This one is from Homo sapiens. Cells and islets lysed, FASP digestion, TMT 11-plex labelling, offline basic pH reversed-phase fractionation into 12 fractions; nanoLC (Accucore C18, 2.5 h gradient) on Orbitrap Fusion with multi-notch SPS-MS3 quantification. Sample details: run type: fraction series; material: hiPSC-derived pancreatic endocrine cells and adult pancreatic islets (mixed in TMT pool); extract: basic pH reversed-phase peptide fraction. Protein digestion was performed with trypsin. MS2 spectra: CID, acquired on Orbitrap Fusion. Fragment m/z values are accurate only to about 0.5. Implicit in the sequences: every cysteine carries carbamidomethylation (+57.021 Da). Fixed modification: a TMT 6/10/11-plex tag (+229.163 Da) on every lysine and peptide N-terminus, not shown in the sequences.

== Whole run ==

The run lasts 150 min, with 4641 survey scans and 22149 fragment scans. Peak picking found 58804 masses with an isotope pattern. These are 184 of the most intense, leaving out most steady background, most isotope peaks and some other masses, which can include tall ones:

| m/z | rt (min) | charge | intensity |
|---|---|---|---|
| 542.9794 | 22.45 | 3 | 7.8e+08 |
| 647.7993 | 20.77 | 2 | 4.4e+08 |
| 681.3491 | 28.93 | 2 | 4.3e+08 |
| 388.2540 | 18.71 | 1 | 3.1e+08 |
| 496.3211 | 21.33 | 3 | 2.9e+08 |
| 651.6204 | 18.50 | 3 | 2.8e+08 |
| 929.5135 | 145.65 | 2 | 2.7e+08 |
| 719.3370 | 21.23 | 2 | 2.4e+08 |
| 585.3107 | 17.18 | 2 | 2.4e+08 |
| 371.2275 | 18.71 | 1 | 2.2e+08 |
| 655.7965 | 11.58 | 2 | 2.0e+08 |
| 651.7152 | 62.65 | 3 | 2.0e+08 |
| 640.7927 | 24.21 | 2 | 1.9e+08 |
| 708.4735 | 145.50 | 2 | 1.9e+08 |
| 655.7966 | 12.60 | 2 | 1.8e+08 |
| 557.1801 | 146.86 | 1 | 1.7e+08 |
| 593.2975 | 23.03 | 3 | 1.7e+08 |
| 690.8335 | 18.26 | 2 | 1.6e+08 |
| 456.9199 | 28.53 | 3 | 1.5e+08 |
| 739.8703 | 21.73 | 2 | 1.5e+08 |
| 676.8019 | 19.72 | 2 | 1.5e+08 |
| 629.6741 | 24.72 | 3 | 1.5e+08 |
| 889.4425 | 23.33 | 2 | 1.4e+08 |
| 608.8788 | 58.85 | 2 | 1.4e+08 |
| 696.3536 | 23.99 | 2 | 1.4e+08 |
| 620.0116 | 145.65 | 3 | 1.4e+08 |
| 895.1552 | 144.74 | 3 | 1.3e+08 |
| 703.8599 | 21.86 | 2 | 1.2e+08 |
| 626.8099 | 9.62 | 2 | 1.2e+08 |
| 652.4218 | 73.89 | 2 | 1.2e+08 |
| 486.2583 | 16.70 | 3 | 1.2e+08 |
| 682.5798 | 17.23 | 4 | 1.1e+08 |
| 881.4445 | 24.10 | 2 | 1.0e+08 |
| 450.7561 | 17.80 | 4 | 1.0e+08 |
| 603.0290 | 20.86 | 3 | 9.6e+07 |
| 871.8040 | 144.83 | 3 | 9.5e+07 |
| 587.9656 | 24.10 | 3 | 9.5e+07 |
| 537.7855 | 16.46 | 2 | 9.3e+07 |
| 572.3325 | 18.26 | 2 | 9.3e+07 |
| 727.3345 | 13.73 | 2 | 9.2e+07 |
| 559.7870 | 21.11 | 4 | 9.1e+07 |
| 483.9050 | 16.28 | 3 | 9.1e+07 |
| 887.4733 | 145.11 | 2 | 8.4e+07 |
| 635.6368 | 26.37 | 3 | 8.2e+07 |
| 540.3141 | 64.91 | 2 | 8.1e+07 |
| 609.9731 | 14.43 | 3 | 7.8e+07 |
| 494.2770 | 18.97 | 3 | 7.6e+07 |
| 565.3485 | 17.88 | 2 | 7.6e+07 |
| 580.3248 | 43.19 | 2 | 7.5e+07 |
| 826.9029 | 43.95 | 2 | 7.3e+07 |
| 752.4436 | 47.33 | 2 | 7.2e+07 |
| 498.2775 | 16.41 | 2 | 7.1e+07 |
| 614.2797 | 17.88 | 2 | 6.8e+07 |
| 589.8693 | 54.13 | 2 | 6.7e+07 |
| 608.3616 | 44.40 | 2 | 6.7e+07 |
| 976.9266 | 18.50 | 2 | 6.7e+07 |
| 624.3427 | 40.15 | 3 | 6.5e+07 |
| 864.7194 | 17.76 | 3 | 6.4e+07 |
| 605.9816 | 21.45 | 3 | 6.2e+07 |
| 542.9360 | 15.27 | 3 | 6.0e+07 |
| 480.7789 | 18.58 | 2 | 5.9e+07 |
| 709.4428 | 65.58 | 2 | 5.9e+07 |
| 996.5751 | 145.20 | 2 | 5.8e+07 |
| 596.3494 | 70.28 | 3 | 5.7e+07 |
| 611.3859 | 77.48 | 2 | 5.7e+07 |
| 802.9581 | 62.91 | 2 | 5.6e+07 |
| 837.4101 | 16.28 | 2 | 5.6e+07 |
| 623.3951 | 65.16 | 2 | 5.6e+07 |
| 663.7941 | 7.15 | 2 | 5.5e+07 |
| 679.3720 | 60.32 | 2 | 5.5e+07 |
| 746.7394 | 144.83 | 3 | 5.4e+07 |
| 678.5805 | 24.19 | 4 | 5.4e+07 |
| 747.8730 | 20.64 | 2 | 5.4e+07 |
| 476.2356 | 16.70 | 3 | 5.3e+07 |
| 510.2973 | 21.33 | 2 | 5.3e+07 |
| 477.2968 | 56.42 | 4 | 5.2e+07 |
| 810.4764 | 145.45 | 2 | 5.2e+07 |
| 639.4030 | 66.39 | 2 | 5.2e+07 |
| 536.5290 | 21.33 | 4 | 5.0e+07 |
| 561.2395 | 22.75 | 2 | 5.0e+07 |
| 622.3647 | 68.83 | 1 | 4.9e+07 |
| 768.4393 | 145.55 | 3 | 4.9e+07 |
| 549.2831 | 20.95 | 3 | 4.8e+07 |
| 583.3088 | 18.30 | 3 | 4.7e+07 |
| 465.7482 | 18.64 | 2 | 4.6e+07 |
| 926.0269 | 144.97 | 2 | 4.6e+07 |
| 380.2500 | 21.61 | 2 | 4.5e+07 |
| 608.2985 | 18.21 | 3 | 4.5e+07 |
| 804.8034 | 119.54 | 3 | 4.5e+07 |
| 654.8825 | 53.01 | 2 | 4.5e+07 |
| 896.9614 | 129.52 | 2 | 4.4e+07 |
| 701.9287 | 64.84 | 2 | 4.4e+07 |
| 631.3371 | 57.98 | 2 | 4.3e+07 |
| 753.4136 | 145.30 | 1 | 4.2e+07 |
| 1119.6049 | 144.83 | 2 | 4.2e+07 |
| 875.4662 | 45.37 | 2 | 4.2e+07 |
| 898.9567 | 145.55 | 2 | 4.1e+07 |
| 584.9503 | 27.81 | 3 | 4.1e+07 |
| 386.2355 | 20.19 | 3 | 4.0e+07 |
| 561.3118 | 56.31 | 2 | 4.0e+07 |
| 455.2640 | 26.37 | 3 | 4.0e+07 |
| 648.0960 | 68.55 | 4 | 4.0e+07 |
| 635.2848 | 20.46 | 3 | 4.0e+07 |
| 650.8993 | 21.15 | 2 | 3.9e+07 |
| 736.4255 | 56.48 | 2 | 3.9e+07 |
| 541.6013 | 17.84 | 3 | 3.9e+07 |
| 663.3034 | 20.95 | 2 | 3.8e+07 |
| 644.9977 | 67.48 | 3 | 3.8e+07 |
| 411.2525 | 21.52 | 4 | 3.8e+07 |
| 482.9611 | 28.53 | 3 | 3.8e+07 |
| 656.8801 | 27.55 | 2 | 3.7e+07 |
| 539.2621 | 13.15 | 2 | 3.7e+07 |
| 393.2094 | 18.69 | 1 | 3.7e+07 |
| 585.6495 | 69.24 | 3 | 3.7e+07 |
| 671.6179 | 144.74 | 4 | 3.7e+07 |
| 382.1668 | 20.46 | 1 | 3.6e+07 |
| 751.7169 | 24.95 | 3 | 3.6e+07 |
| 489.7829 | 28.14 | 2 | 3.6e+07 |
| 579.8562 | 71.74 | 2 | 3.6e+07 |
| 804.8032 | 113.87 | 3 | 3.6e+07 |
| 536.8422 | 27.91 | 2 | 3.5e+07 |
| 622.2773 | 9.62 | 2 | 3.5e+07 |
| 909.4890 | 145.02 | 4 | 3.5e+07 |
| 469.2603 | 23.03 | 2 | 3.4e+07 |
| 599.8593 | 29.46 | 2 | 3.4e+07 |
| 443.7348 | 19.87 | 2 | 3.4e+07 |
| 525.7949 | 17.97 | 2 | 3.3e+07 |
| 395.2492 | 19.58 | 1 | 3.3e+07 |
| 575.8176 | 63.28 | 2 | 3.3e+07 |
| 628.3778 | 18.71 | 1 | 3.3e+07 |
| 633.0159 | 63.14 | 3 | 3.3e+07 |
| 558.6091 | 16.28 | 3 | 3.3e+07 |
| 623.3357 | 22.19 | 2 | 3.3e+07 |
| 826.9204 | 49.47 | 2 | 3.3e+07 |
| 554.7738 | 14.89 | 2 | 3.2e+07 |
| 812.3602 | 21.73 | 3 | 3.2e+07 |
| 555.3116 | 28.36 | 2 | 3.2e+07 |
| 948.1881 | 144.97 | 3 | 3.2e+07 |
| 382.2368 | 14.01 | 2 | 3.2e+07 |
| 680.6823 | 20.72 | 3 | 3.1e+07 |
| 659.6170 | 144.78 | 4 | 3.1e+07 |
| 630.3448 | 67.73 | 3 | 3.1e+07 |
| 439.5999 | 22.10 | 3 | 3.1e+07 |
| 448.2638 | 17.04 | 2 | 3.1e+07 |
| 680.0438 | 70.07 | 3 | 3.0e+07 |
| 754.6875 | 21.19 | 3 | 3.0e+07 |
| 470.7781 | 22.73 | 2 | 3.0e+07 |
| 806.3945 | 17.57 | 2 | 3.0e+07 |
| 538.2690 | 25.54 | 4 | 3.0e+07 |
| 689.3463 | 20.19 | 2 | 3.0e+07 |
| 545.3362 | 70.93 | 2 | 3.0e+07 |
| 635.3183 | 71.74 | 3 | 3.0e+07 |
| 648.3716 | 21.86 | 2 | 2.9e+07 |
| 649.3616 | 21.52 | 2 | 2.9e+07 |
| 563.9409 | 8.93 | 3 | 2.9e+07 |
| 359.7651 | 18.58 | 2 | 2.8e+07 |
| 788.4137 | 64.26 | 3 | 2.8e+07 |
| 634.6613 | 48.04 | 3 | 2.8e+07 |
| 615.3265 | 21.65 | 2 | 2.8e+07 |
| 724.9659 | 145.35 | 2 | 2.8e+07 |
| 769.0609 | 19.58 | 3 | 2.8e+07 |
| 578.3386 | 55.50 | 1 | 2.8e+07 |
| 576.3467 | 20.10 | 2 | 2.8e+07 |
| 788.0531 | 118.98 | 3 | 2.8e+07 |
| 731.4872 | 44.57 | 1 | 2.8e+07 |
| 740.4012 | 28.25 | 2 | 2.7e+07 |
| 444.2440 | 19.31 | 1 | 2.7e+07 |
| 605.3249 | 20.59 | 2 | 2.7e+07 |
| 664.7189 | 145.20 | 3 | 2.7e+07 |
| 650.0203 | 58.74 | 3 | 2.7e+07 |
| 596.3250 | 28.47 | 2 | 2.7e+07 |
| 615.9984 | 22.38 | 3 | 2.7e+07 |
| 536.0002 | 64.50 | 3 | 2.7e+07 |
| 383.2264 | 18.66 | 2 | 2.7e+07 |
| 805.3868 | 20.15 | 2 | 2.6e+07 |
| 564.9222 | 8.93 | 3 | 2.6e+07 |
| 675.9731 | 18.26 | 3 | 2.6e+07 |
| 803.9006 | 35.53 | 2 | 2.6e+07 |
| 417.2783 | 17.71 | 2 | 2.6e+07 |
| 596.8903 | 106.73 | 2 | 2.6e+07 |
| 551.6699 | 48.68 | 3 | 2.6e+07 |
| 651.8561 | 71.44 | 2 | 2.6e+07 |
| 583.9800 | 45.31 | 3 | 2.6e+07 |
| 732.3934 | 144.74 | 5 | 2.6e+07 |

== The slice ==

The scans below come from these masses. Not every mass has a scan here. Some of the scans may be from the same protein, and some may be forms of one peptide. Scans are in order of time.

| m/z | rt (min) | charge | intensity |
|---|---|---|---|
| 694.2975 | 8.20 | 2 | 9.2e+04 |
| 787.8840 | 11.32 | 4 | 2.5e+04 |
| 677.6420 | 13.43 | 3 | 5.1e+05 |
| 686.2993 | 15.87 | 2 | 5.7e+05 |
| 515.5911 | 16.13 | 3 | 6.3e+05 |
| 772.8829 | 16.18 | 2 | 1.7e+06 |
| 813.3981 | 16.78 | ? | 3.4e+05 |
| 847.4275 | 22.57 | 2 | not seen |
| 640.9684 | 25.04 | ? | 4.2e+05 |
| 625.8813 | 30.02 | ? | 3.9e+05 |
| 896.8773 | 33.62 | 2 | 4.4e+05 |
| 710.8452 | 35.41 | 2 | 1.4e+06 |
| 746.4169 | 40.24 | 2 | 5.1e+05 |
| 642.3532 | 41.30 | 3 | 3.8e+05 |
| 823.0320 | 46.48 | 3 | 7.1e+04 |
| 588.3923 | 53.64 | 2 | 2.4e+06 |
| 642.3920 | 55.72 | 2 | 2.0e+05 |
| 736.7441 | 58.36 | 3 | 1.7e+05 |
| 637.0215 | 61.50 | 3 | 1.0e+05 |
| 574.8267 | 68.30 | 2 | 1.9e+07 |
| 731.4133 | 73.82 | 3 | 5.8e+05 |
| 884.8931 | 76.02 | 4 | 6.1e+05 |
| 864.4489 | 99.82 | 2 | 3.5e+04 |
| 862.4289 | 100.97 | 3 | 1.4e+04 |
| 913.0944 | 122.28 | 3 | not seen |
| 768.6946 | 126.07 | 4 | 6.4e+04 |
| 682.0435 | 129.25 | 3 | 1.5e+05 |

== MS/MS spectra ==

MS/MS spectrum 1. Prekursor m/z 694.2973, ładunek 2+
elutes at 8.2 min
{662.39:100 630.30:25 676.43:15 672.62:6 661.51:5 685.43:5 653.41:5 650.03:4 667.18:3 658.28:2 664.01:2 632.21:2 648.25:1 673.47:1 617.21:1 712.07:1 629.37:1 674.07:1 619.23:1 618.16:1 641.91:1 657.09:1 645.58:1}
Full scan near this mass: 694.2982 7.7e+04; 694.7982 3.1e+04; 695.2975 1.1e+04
Fragment assignments: 685.43 [parent-H2O^2+]
Peptide matches:
  GEEENM(ox)M(ox)MR: 0.25
  GEEENM(ox)MM(ox)R: 0.20
  GEEENMM(ox)M(ox)R: 0.15
Source protein: Probable ATP-dependent RNA helicase DDX20 (DDX20, Q9UHI6), if the peptide is right

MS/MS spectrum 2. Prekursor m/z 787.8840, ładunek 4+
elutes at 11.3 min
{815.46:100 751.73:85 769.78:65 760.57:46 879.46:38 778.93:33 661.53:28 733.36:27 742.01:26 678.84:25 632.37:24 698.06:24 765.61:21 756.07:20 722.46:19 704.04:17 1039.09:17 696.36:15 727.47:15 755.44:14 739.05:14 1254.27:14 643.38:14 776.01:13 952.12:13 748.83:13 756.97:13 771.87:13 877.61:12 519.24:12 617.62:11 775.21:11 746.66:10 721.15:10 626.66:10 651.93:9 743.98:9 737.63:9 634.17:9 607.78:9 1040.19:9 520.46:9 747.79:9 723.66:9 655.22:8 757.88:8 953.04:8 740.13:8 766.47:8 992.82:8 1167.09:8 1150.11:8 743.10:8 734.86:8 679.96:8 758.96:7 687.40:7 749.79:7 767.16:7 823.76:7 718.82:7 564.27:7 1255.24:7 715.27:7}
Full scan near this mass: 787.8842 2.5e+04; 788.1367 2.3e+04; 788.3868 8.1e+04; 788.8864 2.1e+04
Fragment assignments: 634.17 [y5] | 721.15 [y6] | 952.12 [y9] | 1039.09 [y10] | 1167.09 [y11] | 1254.27 [y12] | 696.36 [y13^2+] | 760.57 [y14^2+] | 775.21 [b3] | 564.27 [b7^2+] | 607.78 [b8^2+] | 643.38 [b9^2+] | 678.84 [b10^2+] | 722.46 [b11^2+] | 815.46 [b13^2+] | 879.46 [b14^2+] | 632.37 [b15^3+] | 704.04 [y6-NH3 or b17^3+] | 953.04 [y9 M+1] | 1040.19 [y10 M+1] | 1255.24 [y12 M+1]
Peptide matches:
  TKSPPASSAASADQHSQSGSSSDNTER: 0.99
Source protein: YY1-associated factor 2 (YAF2, Q8IY57)

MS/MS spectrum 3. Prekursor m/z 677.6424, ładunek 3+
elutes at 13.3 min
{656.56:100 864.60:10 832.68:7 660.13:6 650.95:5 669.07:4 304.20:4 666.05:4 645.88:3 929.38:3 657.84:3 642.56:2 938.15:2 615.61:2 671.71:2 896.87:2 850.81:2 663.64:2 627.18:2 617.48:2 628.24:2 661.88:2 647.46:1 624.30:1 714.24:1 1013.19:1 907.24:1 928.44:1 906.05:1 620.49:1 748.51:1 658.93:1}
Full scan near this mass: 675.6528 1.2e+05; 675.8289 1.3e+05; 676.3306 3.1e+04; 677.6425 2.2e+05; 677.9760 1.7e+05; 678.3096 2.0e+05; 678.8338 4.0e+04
Fragment assignments: 304.20 [y2] | 615.61 [b3] | 864.60 [b11^2+] | 671.71 [parent-H2O^3+]
Peptide matches:
  EQQVYCEEM(ox)REER: 0.90
Source protein: Mitofusin-2 (MFN2, O95140)

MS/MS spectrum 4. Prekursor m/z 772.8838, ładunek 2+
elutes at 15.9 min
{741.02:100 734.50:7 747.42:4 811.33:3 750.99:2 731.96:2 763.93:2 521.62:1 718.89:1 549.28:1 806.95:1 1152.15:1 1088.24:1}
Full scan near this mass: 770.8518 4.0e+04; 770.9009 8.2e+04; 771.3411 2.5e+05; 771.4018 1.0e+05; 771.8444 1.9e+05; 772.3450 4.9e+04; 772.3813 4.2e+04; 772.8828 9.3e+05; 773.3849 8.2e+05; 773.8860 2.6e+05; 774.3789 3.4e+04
Fragment assignments: 734.50 [y7] | 549.28 [b3] | 811.33 [b5]
Peptide matches:
  YGVM(ox)DTTTAQGR: 0.90
Source protein: Dehydrogenase/reductase SDR family member 7B (DHRS7B, Q6IAN0)

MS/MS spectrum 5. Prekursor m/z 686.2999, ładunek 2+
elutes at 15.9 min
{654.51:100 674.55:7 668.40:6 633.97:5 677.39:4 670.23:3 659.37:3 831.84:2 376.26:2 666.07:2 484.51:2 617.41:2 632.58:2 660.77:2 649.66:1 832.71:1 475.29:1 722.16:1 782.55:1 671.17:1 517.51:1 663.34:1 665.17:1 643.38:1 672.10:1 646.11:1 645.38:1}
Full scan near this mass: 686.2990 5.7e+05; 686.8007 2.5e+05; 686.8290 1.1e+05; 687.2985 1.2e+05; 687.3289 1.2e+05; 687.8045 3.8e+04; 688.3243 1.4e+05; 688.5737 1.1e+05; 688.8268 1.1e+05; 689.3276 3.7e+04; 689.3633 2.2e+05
Fragment assignments: 674.55 [b4] | 677.39 [parent-H2O^2+]
Peptide matches:
  GEEENM(ox)MMR: 0.25
  GEEENMM(ox)MR: 0.20
  GEEENMMM(ox)R: 0.15
Source protein: Probable ATP-dependent RNA helicase DDX20 (DDX20, Q9UHI6), if the peptide is right

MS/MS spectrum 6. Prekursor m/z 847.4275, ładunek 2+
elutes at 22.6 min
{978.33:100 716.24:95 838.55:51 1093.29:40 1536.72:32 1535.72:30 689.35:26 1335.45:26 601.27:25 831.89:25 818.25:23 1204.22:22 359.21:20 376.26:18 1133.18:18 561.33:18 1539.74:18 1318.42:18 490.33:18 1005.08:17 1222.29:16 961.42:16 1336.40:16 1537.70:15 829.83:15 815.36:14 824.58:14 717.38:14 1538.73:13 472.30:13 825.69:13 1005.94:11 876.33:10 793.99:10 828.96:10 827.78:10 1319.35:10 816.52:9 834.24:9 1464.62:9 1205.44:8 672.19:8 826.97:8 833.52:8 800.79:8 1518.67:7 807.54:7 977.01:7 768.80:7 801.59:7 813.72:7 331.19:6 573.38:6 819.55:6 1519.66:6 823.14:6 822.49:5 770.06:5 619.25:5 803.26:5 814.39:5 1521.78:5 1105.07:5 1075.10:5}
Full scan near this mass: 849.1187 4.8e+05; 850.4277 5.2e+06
Fragment assignments: 376.26 [y1] | 490.33 [y2] | 561.33 [y3] | 689.35 [y4] | 818.25 [y5] | 978.33 [y6] | 1093.29 [y7] | 1222.29 [y8] | 1335.45 [y9] | 359.21 [b1] | 601.27 [b3] | 716.24 [b4] | 876.33 [b5] | 1005.08 [b6] | 1133.18 [b7] | 1204.22 [b8] | 1318.42 [b9] | 672.19 [y4-NH3] | 331.19 [a1] | 573.38 [a3] | 472.30 [b2 or y2-H2O] | 838.55 [parent-H2O^2+] | 717.38 [b4 M+1] | 1005.94 [b6 M+1] | 1319.35 [b9 M+1] | 1336.40 [y9 M+1]
Peptide matches:
  ELEDCEQANK: 0.99
Source protein: ERO1-like protein beta (ERO1B, Q86YB8)

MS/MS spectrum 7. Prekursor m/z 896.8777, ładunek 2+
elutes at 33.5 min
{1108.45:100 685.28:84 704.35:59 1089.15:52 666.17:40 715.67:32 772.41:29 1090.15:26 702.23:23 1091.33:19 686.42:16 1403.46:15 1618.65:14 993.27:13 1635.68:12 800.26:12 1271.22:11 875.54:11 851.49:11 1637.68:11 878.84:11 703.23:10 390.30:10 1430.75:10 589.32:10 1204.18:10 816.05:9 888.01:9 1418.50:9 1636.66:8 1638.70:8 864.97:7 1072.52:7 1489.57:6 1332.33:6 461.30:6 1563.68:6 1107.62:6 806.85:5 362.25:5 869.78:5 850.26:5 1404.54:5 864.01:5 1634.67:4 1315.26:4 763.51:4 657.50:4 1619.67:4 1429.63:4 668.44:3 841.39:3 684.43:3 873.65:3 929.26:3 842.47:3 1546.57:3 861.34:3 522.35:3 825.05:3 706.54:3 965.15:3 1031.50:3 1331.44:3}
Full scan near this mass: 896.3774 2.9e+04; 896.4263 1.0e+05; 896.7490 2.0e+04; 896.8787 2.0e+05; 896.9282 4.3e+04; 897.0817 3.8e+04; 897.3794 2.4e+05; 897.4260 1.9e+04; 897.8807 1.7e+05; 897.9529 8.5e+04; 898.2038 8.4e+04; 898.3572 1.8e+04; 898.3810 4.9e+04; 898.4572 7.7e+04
Fragment assignments: 522.35 [y4] | 685.28 [y5] | 800.26 [y6] | 929.26 [y7] | 1089.15 [y8] | 1204.18 [y9] | 1332.33 [y10] | 1403.46 [y11] | 702.23 [y11^2+] | 390.30 [b1] | 461.30 [b2] | 589.32 [b3] | 704.35 [b4] | 993.27 [b6] | 1108.45 [b7] | 1271.22 [b8] | 1418.50 [b9] | 1489.57 [b10] | 1618.65 [b11] | 362.25 [a1] | 888.01 [parent-H2O^2+] | 1090.15 [y8 M+1] | 1404.54 [y11 M+1] | 1619.67 [b11 M+1]
Peptide matches:
  CAQDCEDYFAER: 0.99
Source protein: Annexin A13 (ANXA13, P27216)

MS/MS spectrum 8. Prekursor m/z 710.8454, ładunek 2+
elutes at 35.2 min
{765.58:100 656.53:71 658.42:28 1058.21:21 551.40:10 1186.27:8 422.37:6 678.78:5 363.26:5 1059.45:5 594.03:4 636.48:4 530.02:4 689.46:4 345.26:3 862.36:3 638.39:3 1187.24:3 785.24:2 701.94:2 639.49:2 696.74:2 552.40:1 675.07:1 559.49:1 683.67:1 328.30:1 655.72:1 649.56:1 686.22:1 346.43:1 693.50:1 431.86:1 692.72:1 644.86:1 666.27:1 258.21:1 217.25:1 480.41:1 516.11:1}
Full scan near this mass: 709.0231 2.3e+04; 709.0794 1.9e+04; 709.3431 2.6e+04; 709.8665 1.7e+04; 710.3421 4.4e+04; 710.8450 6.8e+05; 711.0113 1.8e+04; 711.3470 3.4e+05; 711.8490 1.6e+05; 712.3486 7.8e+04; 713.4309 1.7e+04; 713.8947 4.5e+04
Fragment assignments: 363.26 [y3] | 656.53 [y6] | 636.48 [b4] | 765.58 [b5] | 862.36 [b6] | 345.26 [y3-H2O] | 638.39 [y6-H2O] | 701.94 [parent-H2O^2+]
Peptide matches:
  ADGYEPPVQES: 0.99
Source protein: Small ribosomal subunit protein eS1 (RPS3A, P61247)

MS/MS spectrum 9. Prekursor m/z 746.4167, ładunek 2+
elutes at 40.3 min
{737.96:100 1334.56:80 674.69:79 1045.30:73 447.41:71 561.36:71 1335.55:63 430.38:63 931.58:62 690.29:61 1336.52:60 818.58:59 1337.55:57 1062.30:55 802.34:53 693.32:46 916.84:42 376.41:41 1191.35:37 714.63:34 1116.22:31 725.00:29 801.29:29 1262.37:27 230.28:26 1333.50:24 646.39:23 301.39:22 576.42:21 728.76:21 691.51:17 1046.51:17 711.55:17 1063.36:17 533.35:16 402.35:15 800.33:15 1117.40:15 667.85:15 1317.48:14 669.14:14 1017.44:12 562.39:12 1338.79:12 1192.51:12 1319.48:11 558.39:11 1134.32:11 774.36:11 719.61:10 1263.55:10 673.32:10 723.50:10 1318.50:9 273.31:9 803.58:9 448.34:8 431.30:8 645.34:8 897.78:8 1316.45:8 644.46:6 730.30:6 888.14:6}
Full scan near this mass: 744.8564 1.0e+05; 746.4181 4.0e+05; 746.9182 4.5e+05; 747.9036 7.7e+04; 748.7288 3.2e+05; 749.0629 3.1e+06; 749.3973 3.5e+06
Fragment assignments: 376.41 [y1] | 447.41 [y2] | 576.42 [y3] | 690.29 [y4] | 818.58 [y5] | 931.58 [y6] | 1062.30 [y7] | 1191.35 [y8] | 301.39 [b1] | 430.38 [b2] | 561.36 [b3] | 802.34 [b5] | 558.39 [y3-H2O] | 273.31 [a1] | 402.35 [a2] | 533.35 [a3] | 646.39 [a4] | 431.30 [b2 M+1] | 448.34 [y2 M+1] | 562.39 [b3 M+1] | 1063.36 [y7 M+1] | 1192.51 [y8 M+1]
Peptide matches:
  AEMLQNEAK: 0.99
Source protein: Laminin subunit beta-1 (LAMB1, P07942)

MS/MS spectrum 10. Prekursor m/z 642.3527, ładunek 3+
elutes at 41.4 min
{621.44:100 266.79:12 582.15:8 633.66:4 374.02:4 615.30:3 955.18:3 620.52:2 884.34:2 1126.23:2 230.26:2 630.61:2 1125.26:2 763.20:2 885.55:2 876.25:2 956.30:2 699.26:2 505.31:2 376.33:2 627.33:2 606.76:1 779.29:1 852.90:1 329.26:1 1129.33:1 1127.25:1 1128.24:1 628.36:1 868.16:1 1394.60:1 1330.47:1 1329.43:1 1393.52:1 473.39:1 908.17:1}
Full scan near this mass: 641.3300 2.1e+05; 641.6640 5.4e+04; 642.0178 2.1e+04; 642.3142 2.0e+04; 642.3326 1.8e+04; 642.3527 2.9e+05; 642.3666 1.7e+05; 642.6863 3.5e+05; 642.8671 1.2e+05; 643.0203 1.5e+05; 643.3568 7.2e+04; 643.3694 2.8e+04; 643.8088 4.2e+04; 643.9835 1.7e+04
Fragment assignments: 266.79 [y2^2+] | 374.02 [y4^2+] | 582.15 [y8^2+] | 620.52 [a4]
Peptide matches:
  GTIM(ox)DTTVDVDKR: 0.90
Source protein: Dehydrogenase/reductase SDR family member 7B (DHRS7B, Q6IAN0)

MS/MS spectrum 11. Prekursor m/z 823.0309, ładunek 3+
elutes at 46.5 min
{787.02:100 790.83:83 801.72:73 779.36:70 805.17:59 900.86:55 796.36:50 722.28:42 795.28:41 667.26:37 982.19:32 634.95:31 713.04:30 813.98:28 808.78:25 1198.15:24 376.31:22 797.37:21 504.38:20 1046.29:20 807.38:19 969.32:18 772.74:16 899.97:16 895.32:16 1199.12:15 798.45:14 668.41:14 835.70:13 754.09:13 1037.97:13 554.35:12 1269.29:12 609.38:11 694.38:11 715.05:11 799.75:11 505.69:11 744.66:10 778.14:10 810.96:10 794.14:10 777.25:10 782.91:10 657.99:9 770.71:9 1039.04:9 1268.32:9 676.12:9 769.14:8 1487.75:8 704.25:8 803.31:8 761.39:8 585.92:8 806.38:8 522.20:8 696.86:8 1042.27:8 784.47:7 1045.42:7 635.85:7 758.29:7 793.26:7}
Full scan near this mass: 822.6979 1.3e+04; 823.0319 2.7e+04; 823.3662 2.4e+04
Fragment assignments: 376.31 [y1] | 504.38 [y2] | 667.26 [y3] | 796.36 [y4] | 895.32 [y5] | 1042.27 [y6] | 522.20 [y6^2+] | 634.95 [y8^2+] | 795.28 [y10^2+] | 1198.15 [b7] | 713.04 [b9^2+] | 835.70 [b11^2+] | 982.19 [b13^2+] | 1046.29 [b14^2+] | 779.36 [y4-NH3] | 777.25 [b10-H2O^2+] | 715.05 [y9^2+ or b4] | 668.41 [y3 M+1] | 797.37 [y4 M+1] | 1199.12 [b7 M+1]
Peptide matches:
  GHMCYCCPEM(ox)VEYQK isolated at M+1: 0.98
Source protein: Pogo transposable element with ZNF domain (POGZ, Q7Z3K3)

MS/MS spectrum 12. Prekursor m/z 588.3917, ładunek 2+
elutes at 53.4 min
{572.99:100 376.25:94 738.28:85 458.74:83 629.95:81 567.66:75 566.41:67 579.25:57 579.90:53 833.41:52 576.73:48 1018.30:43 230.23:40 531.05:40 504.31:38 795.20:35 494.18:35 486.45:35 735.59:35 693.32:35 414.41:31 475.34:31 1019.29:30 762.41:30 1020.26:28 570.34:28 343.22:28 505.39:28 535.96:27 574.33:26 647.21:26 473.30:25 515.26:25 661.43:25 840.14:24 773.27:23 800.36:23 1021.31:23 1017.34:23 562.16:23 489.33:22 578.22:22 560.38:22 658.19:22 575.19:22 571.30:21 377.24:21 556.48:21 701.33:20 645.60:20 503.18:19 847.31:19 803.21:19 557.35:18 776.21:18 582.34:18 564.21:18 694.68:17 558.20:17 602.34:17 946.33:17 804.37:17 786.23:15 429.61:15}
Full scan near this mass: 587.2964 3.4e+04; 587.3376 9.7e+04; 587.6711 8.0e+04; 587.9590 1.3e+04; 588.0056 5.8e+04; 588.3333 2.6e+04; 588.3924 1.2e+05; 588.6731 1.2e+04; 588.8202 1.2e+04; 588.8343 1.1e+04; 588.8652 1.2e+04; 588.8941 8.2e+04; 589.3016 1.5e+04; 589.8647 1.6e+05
Fragment assignments: 376.25 [y1] | 475.34 [y2] | 574.33 [y3] | 661.43 [y4] | 762.41 [y5] | 833.41 [y6] | 343.22 [b1] | 414.41 [b2] | 515.26 [b3] | 602.34 [b4] | 701.33 [b5] | 800.36 [b6] | 579.25 [parent-H2O^2+] | 377.24 [y1 M+1]
Peptide matches:
  LATSVVK: 0.98
Source protein: Ubiquitin carboxyl-terminal hydrolase 34 (USP34, Q70CQ2)

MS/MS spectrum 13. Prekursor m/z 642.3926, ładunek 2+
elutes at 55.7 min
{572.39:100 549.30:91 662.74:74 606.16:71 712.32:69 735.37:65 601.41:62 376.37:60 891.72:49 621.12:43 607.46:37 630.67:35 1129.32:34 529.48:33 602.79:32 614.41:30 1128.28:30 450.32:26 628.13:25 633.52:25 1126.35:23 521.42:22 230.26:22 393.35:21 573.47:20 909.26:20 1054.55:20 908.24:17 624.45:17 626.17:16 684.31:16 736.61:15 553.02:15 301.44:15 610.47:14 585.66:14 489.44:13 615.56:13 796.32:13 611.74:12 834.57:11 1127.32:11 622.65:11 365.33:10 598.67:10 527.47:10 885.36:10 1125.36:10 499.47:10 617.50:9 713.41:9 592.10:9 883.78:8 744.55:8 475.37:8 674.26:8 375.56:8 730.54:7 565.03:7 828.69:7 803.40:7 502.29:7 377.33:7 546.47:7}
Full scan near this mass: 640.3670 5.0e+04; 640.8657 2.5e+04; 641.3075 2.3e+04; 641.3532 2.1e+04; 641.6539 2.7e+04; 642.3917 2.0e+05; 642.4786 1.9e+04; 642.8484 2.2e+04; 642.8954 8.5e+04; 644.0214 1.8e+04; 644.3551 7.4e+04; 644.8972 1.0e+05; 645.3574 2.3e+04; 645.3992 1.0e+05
Fragment assignments: 376.37 [y1] | 475.37 [y2] | 572.39 [y3] | 735.37 [y4] | 834.57 [y5] | 891.72 [y6] | 393.35 [b1] | 450.32 [b2] | 549.30 [b3] | 712.32 [b4] | 365.33 [a1] | 521.42 [a3] | 633.52 [parent-H2O^2+] | 377.33 [y1 M+1] | 573.47 [y3 M+1] | 713.41 [b4 M+1]
Peptide matches:
  YGVYPVK: 0.99
Source protein: Zinc finger protein 738 (ZNF738, Q8NE65)

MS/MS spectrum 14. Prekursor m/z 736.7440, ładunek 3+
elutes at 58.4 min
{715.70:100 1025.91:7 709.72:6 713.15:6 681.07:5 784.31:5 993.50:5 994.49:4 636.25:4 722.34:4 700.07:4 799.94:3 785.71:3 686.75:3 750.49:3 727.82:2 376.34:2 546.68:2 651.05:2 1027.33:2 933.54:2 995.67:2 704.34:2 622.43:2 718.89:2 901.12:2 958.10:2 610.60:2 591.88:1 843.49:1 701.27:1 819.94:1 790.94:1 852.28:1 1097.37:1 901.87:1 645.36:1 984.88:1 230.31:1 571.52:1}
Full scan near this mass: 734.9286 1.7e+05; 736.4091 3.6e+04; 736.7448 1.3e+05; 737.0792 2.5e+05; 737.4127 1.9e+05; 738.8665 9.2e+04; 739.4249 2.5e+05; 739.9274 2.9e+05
Fragment assignments: 376.34 [y1] | 713.15 [y8^2+] | 933.54 [y11^2+] | 784.31 [b4] | 636.25 [b6^2+] | 700.07 [b7^2+] | 750.49 [b8^2+] | 799.94 [b9^2+]
Peptide matches:
  LYYDKEQTVSM(ox)K: 0.99
Source protein: Carbonic anhydrase 4 (CA4, P22748)

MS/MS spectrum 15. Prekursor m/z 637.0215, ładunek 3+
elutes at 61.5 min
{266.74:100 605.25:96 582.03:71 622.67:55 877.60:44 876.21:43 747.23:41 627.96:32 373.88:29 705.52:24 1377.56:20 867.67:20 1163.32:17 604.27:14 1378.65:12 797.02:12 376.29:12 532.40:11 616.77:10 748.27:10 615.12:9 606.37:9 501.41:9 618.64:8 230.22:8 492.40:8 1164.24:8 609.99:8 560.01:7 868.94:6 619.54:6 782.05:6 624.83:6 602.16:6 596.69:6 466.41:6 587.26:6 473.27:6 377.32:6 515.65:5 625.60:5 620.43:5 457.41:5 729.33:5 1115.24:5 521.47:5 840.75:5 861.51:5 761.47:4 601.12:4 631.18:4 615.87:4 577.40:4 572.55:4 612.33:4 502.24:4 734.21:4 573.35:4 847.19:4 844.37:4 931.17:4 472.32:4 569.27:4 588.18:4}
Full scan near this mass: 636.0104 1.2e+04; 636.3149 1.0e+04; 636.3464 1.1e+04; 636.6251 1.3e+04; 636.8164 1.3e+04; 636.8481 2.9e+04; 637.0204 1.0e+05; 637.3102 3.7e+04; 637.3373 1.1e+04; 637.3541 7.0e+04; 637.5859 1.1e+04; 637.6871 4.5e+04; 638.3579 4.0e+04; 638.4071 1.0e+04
Fragment assignments: 532.40 [y2] | 266.74 [y2^2+] | 373.88 [y4^2+] | 861.51 [y5] | 761.47 [y11^2+] | 501.41 [b3] | 747.23 [b5] | 1163.32 [b9] | 1377.56 [b11] | 867.67 [b12^2+] | 844.37 [y5-NH3] | 515.65 [b8-H2O^2+] | 622.67 [b10-H2O^2+] | 473.27 [a3] | 604.27 [a4] | 582.03 [y8^2+ or b9^2+] | 748.27 [b5 M+1] | 1164.24 [b9 M+1] | 1378.65 [b11 M+1]
Peptide matches:
  GTIMDTTVDVDKR: 0.99
Source protein: Dehydrogenase/reductase SDR family member 7B (DHRS7B, Q6IAN0)

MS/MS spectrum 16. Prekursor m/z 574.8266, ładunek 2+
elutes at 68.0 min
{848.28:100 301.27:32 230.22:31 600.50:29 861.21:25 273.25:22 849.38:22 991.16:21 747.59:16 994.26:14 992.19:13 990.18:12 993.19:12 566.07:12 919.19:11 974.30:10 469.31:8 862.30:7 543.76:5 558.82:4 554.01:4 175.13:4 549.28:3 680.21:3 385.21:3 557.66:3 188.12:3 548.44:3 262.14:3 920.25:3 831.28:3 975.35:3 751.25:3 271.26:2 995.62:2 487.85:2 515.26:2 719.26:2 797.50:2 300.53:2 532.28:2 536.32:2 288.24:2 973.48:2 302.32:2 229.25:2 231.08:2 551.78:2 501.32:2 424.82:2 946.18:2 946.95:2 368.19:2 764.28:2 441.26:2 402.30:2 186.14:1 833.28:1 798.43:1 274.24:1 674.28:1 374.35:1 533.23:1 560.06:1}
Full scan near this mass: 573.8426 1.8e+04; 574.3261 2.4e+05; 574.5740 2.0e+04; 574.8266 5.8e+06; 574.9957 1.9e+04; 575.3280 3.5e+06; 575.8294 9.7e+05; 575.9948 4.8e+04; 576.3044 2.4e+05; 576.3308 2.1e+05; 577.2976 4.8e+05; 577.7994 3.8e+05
Fragment assignments: 175.13 [y1] | 549.28 [y4] | 680.21 [y5] | 751.25 [y6] | 848.28 [y7] | 301.27 [b1] | 469.31 [b3] | 600.50 [b4] | 747.59 [b5] | 861.21 [b6] | 974.30 [b7] | 271.26 [y2-NH3] | 385.21 [y3-NH3] | 532.28 [y4-NH3] | 831.28 [y7-NH3] | 273.25 [a1] | 566.07 [parent-H2O^2+] | 849.38 [y7 M+1] | 862.30 [b6 M+1] | 975.35 [b7 M+1]
Peptide matches:
  APAMFNIR: 0.99
Source protein: Small ribosomal subunit protein eS1 (RPS3A, P61247)

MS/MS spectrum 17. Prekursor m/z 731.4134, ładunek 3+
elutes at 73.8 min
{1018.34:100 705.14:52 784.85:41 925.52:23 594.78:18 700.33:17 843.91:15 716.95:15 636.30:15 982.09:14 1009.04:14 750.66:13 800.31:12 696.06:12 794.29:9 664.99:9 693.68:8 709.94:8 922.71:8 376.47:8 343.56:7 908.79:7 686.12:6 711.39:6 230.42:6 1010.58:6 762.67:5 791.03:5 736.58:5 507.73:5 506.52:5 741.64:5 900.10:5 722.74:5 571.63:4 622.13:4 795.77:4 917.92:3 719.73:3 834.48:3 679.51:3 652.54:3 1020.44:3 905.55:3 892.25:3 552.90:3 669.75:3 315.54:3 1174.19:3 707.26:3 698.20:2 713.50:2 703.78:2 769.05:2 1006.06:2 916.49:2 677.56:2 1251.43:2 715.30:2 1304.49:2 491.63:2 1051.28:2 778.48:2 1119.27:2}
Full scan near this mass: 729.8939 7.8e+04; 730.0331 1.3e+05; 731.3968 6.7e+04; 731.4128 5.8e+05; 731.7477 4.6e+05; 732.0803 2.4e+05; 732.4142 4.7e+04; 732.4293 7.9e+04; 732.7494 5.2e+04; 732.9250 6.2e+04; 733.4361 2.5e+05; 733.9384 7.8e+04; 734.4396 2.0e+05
Compared with scan 14, the neutral mass is about 15.99 Da lighter. Shared peaks include that scan's b6^2+, b7^2+, b8^2+, b9^2+ and y1. Shifted by that mass, divided by the ion's charge: that scan's y8^2+ to 705.14, y11^2+ to 925.52.
Fragment assignments: 376.47 [y1] | 507.73 [y2] | 594.78 [y3] | 693.68 [y4] | 922.71 [y6] | 705.14 [y8^2+] | 762.67 [y9^2+] | 925.52 [y11^2+] | 343.56 [b1] | 506.52 [b2] | 669.75 [b3] | 784.85 [b4] | 571.63 [b5^2+] | 636.30 [b6^2+] | 700.33 [b7^2+] | 750.66 [b8^2+] | 800.31 [b9^2+] | 843.91 [b10^2+] | 696.06 [y8-H2O^2+] | 315.54 [a1]
Peptide matches:
  LYYDKEQTVSMK: 0.99
Source protein: Carbonic anhydrase 4 (CA4, P22748)

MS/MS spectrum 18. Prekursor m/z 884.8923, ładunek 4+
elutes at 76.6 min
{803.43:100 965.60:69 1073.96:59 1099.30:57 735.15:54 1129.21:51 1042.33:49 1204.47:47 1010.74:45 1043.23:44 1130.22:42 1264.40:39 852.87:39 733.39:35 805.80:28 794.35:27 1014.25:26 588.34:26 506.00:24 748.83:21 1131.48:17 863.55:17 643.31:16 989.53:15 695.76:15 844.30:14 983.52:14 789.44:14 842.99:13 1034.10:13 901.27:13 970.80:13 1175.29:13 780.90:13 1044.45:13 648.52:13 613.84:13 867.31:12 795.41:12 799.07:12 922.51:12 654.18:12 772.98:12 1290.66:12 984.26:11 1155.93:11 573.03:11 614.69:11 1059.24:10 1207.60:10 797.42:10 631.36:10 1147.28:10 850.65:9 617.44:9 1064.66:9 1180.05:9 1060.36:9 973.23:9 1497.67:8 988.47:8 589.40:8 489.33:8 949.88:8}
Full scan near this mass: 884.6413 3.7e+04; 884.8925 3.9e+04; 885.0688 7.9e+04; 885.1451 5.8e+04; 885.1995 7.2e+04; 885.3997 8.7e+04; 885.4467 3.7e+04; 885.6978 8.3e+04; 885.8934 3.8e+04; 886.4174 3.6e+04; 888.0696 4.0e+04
Fragment assignments: 588.34 [y6] | 970.80 [y17^2+] | 1042.33 [y19^2+] | 1099.30 [y20^2+] | 1204.47 [y22^2+] | 631.36 [b4] | 794.35 [b5] | 1129.21 [b8] | 983.52 [b24^3+] | 1014.25 [b7 or y18^2+] | 589.40 [y6 M+1] | 795.41 [b5 M+1] | 1130.22 [b8 M+1]
Peptide matches:
  CLAGYYGDPIIGSGDHCRPCPCPDGPDSGR isolated at M+1: 0.40
Source protein: Laminin subunit beta-1 (LAMB1, P07942), if the peptide is right

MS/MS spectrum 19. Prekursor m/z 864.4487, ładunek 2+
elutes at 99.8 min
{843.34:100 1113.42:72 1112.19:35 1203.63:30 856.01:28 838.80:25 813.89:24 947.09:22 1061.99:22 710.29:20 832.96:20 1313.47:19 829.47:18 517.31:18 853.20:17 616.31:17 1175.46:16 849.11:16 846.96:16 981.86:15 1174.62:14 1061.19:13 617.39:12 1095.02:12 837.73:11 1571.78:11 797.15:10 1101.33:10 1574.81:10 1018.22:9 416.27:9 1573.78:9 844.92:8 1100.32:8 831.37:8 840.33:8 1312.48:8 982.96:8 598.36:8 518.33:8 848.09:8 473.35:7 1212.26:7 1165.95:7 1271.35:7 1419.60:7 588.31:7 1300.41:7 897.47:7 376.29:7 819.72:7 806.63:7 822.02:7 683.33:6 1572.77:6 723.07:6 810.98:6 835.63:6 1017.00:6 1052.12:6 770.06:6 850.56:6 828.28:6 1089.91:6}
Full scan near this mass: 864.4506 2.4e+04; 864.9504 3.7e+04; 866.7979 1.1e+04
Fragment assignments: 683.33 [y5] | 843.34 [y6] | 1112.19 [y9] | 1312.48 [y11] | 416.27 [b1] | 517.31 [b2] | 616.31 [b3] | 598.36 [b3-H2O] | 588.31 [a3] | 518.33 [b2 M+1]
Peptide matches:
  WTVPATCPQPWR: 0.90
Source protein: Ectoderm-neural cortex protein 1 (ENC1, O14682)

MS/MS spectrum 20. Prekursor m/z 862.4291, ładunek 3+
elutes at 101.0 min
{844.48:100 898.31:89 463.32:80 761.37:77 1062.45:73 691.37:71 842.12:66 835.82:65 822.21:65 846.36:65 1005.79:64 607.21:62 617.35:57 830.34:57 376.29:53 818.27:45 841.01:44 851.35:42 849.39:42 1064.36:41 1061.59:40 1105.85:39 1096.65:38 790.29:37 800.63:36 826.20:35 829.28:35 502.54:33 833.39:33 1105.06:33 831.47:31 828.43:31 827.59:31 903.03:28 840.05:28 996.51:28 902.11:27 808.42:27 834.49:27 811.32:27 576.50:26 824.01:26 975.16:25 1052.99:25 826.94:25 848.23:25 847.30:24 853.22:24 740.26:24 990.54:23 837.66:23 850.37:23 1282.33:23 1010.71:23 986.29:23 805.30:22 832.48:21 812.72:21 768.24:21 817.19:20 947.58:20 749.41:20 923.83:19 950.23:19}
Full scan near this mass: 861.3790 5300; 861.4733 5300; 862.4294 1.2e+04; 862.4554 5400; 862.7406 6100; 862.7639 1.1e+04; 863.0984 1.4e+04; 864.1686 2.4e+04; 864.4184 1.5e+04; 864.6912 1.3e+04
Fragment assignments: 376.29 [y1] | 463.32 [y2] | 576.50 [y3] | 691.37 [y4] | 617.35 [b4] | 828.43 [b6] | 761.37 [b12^2+] | 818.27 [b13^2+] | 898.31 [b14^2+] | 1005.79 [b16^2+] | 1062.45 [b17^2+] | 1105.85 [b18^2+] | 811.32 [b6-NH3] | 996.51 [b16-H2O^2+] | 1052.99 [b17-H2O^2+] | 1096.65 [b18-H2O^2+] | 1064.36 [y17^2+ or y7]
Peptide matches:
  TQSAPNFTDMQANCVDISK: 0.90
Source protein: Oxysterol-binding protein-related protein 6 (OSBPL6, Q9BZF3)

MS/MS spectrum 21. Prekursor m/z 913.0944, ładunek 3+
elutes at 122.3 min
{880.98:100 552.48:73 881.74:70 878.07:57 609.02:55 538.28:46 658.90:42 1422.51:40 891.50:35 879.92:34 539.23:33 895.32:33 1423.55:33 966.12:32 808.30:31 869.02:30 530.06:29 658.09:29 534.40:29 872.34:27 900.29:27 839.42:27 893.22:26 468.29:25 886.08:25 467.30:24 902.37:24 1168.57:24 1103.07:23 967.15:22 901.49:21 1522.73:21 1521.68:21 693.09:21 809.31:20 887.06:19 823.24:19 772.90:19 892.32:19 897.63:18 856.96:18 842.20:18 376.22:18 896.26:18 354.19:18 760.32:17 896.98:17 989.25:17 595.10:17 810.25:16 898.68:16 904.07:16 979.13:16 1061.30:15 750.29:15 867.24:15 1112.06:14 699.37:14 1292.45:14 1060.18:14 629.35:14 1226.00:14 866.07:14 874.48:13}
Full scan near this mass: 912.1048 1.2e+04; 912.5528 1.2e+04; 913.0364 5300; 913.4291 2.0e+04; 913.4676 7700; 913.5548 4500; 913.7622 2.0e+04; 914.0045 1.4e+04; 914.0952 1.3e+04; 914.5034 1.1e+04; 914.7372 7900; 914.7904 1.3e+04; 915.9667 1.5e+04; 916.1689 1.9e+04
Fragment assignments: 629.35 [y5] | 760.32 [y6] | 1060.18 [y8] | 1422.51 [y11] | 1521.68 [y12] | 886.08 [y14^2+] | 530.06 [b3] | 966.12 [b7] | 552.48 [b8^2+] | 609.02 [b9^2+] | 658.09 [b10^2+] | 839.42 [b13^2+] | 989.25 [b15^2+] | 1112.06 [b17^2+] | 1168.57 [b18^2+] | 772.90 [b12-H2O^2+] | 967.15 [b7 M+1] | 1423.55 [y11 M+1] | 1522.73 [y12 M+1]
Peptide matches:
  NGETYN(deam)GHLVSCDNWMNINLR: 0.80
  N(deam)GETYNGHLVSCDNWMNINLR: 0.15
Source protein: U6 snRNA-associated Sm-like protein LSm4 (LSM4, Q9Y4Z0)

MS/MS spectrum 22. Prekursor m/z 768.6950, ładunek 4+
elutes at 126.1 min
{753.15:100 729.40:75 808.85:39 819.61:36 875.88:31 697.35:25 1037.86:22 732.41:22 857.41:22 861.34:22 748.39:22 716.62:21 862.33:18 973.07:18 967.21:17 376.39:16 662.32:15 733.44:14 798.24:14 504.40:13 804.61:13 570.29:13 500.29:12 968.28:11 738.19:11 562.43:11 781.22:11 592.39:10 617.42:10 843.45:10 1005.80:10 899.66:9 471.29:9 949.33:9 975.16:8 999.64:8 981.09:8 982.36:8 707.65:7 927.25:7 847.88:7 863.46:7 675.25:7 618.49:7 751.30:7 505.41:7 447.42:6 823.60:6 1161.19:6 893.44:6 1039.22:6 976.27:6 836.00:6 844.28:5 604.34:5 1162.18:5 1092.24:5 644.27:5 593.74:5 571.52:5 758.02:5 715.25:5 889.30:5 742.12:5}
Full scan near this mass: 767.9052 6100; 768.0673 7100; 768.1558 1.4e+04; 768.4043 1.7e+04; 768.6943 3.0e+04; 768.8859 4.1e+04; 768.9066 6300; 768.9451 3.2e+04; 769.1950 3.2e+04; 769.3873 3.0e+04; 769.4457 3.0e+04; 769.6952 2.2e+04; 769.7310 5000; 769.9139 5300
Fragment assignments: 376.39 [y1] | 504.40 [y2] | 617.42 [y3] | 732.41 [y4] | 808.85 [y12^2+] | 1092.24 [y15^2+] | 604.34 [b3] | 889.30 [b6] | 729.40 [b9^2+] | 875.88 [b12^2+] | 981.09 [b14^2+] | 1037.86 [b15^2+] | 819.61 [b18^3+] | 899.66 [b20^3+] | 843.45 [y5-H2O] | 844.28 [y5-H2O M+1]
Peptide matches:
  NM(ox)LPSTPLKPPVPNLHEDIQK: 0.99
Source protein: Protein transport protein Sec24A (SEC24A, O95486)

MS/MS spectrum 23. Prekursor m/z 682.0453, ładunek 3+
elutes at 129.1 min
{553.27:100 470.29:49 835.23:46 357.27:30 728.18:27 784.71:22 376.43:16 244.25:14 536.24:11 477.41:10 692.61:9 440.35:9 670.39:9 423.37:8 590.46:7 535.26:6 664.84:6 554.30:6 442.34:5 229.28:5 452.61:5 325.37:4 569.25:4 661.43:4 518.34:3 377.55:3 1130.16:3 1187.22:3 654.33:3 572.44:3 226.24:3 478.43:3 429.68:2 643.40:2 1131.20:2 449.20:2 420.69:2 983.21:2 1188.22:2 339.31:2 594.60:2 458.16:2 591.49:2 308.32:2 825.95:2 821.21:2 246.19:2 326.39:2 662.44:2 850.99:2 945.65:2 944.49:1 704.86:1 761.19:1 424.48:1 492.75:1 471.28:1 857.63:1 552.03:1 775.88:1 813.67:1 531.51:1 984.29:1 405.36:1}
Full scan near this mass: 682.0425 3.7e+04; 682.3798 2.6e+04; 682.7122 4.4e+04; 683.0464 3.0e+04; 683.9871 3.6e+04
Fragment assignments: 376.43 [y1] | 477.41 [y2] | 590.46 [y3] | 692.61 [b10^2+] | 728.18 [b11^2+] | 784.71 [b12^2+] | 835.23 [b13^2+] | 572.44 [y3-H2O] | 377.55 [y1 M+1] | 478.43 [y2 M+1] | 591.49 [y3 M+1]
Peptide matches:
  VM(ox)ETNYFGPVALTK: 0.90
Source protein: Dehydrogenase/reductase SDR family member 7B (DHRS7B, Q6IAN0)

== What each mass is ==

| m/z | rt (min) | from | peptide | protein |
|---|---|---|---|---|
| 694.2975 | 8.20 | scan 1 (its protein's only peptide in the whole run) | GEEENM(ox)M(ox)MR (only a guess) | DDX20, if the peptide is right (rests on one peptide) |
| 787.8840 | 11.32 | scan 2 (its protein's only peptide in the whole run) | TKSPPASSAASADQHSQSGSSSDNTER | YAF2 (rests on one peptide) |
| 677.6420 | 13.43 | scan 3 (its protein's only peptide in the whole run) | EQQVYCEEM(ox)REER | MFN2 (rests on one peptide) |
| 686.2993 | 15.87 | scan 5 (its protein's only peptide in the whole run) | GEEENM(ox)MMR (only a guess) | DDX20, if the peptide is right (rests on one peptide) |
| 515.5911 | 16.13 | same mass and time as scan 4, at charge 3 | YGVM(ox)DTTTAQGR | DHRS7B |
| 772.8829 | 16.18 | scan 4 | YGVM(ox)DTTTAQGR | DHRS7B |
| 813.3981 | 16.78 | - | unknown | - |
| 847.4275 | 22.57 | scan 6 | ELEDCEQANK | ERO1B |
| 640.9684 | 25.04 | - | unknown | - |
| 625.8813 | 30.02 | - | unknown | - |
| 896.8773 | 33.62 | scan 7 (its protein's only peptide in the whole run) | CAQDCEDYFAER | ANXA13 (rests on one peptide) |
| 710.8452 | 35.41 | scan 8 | ADGYEPPVQES | RPS3A |
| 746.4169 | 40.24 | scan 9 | AEMLQNEAK | LAMB1 |
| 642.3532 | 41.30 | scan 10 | GTIM(ox)DTTVDVDKR | DHRS7B |
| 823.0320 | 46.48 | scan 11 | GHMCYCCPEM(ox)VEYQK isolated at M+1 | POGZ |
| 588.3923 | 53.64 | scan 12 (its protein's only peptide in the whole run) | LATSVVK | USP34 (rests on one peptide) |
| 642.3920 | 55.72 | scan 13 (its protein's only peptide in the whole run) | YGVYPVK | ZNF738 (rests on one peptide) |
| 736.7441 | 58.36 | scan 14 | LYYDKEQTVSM(ox)K | CA4 |
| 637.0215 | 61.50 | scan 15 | GTIMDTTVDVDKR | DHRS7B |
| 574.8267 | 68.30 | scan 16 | APAMFNIR | RPS3A |
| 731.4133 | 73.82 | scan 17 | LYYDKEQTVSMK | CA4 |
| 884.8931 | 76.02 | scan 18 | CLAGYYGDPIIGSGDHCRPCPCPDGPDSGR isolated at M+1 (only a guess) | LAMB1, if the peptide is right |
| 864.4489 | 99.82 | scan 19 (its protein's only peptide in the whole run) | WTVPATCPQPWR | ENC1 (rests on one peptide) |
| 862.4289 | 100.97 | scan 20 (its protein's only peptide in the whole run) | TQSAPNFTDMQANCVDISK | OSBPL6 (rests on one peptide) |
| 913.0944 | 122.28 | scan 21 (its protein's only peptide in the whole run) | NGETYN(deam)GHLVSCDNWMNINLR (site uncertain) | LSM4 (rests on one peptide) |
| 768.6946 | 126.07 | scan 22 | NM(ox)LPSTPLKPPVPNLHEDIQK | SEC24A |
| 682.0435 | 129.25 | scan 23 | VM(ox)ETNYFGPVALTK | DHRS7B |

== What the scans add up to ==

- Scans 4, 10, 15 and 23: 3 peptides of Dehydrogenase/reductase SDR family member 7B (DHRS7B, Q6IAN0). These scans cover residues 149-175 and 256-267 of its 325 residues.
- Scans 8 and 16: 2 peptides of Small ribosomal subunit protein eS1 (RPS3A, P61247). These scans cover residues 35-42 and 253-263 of its 264 residues.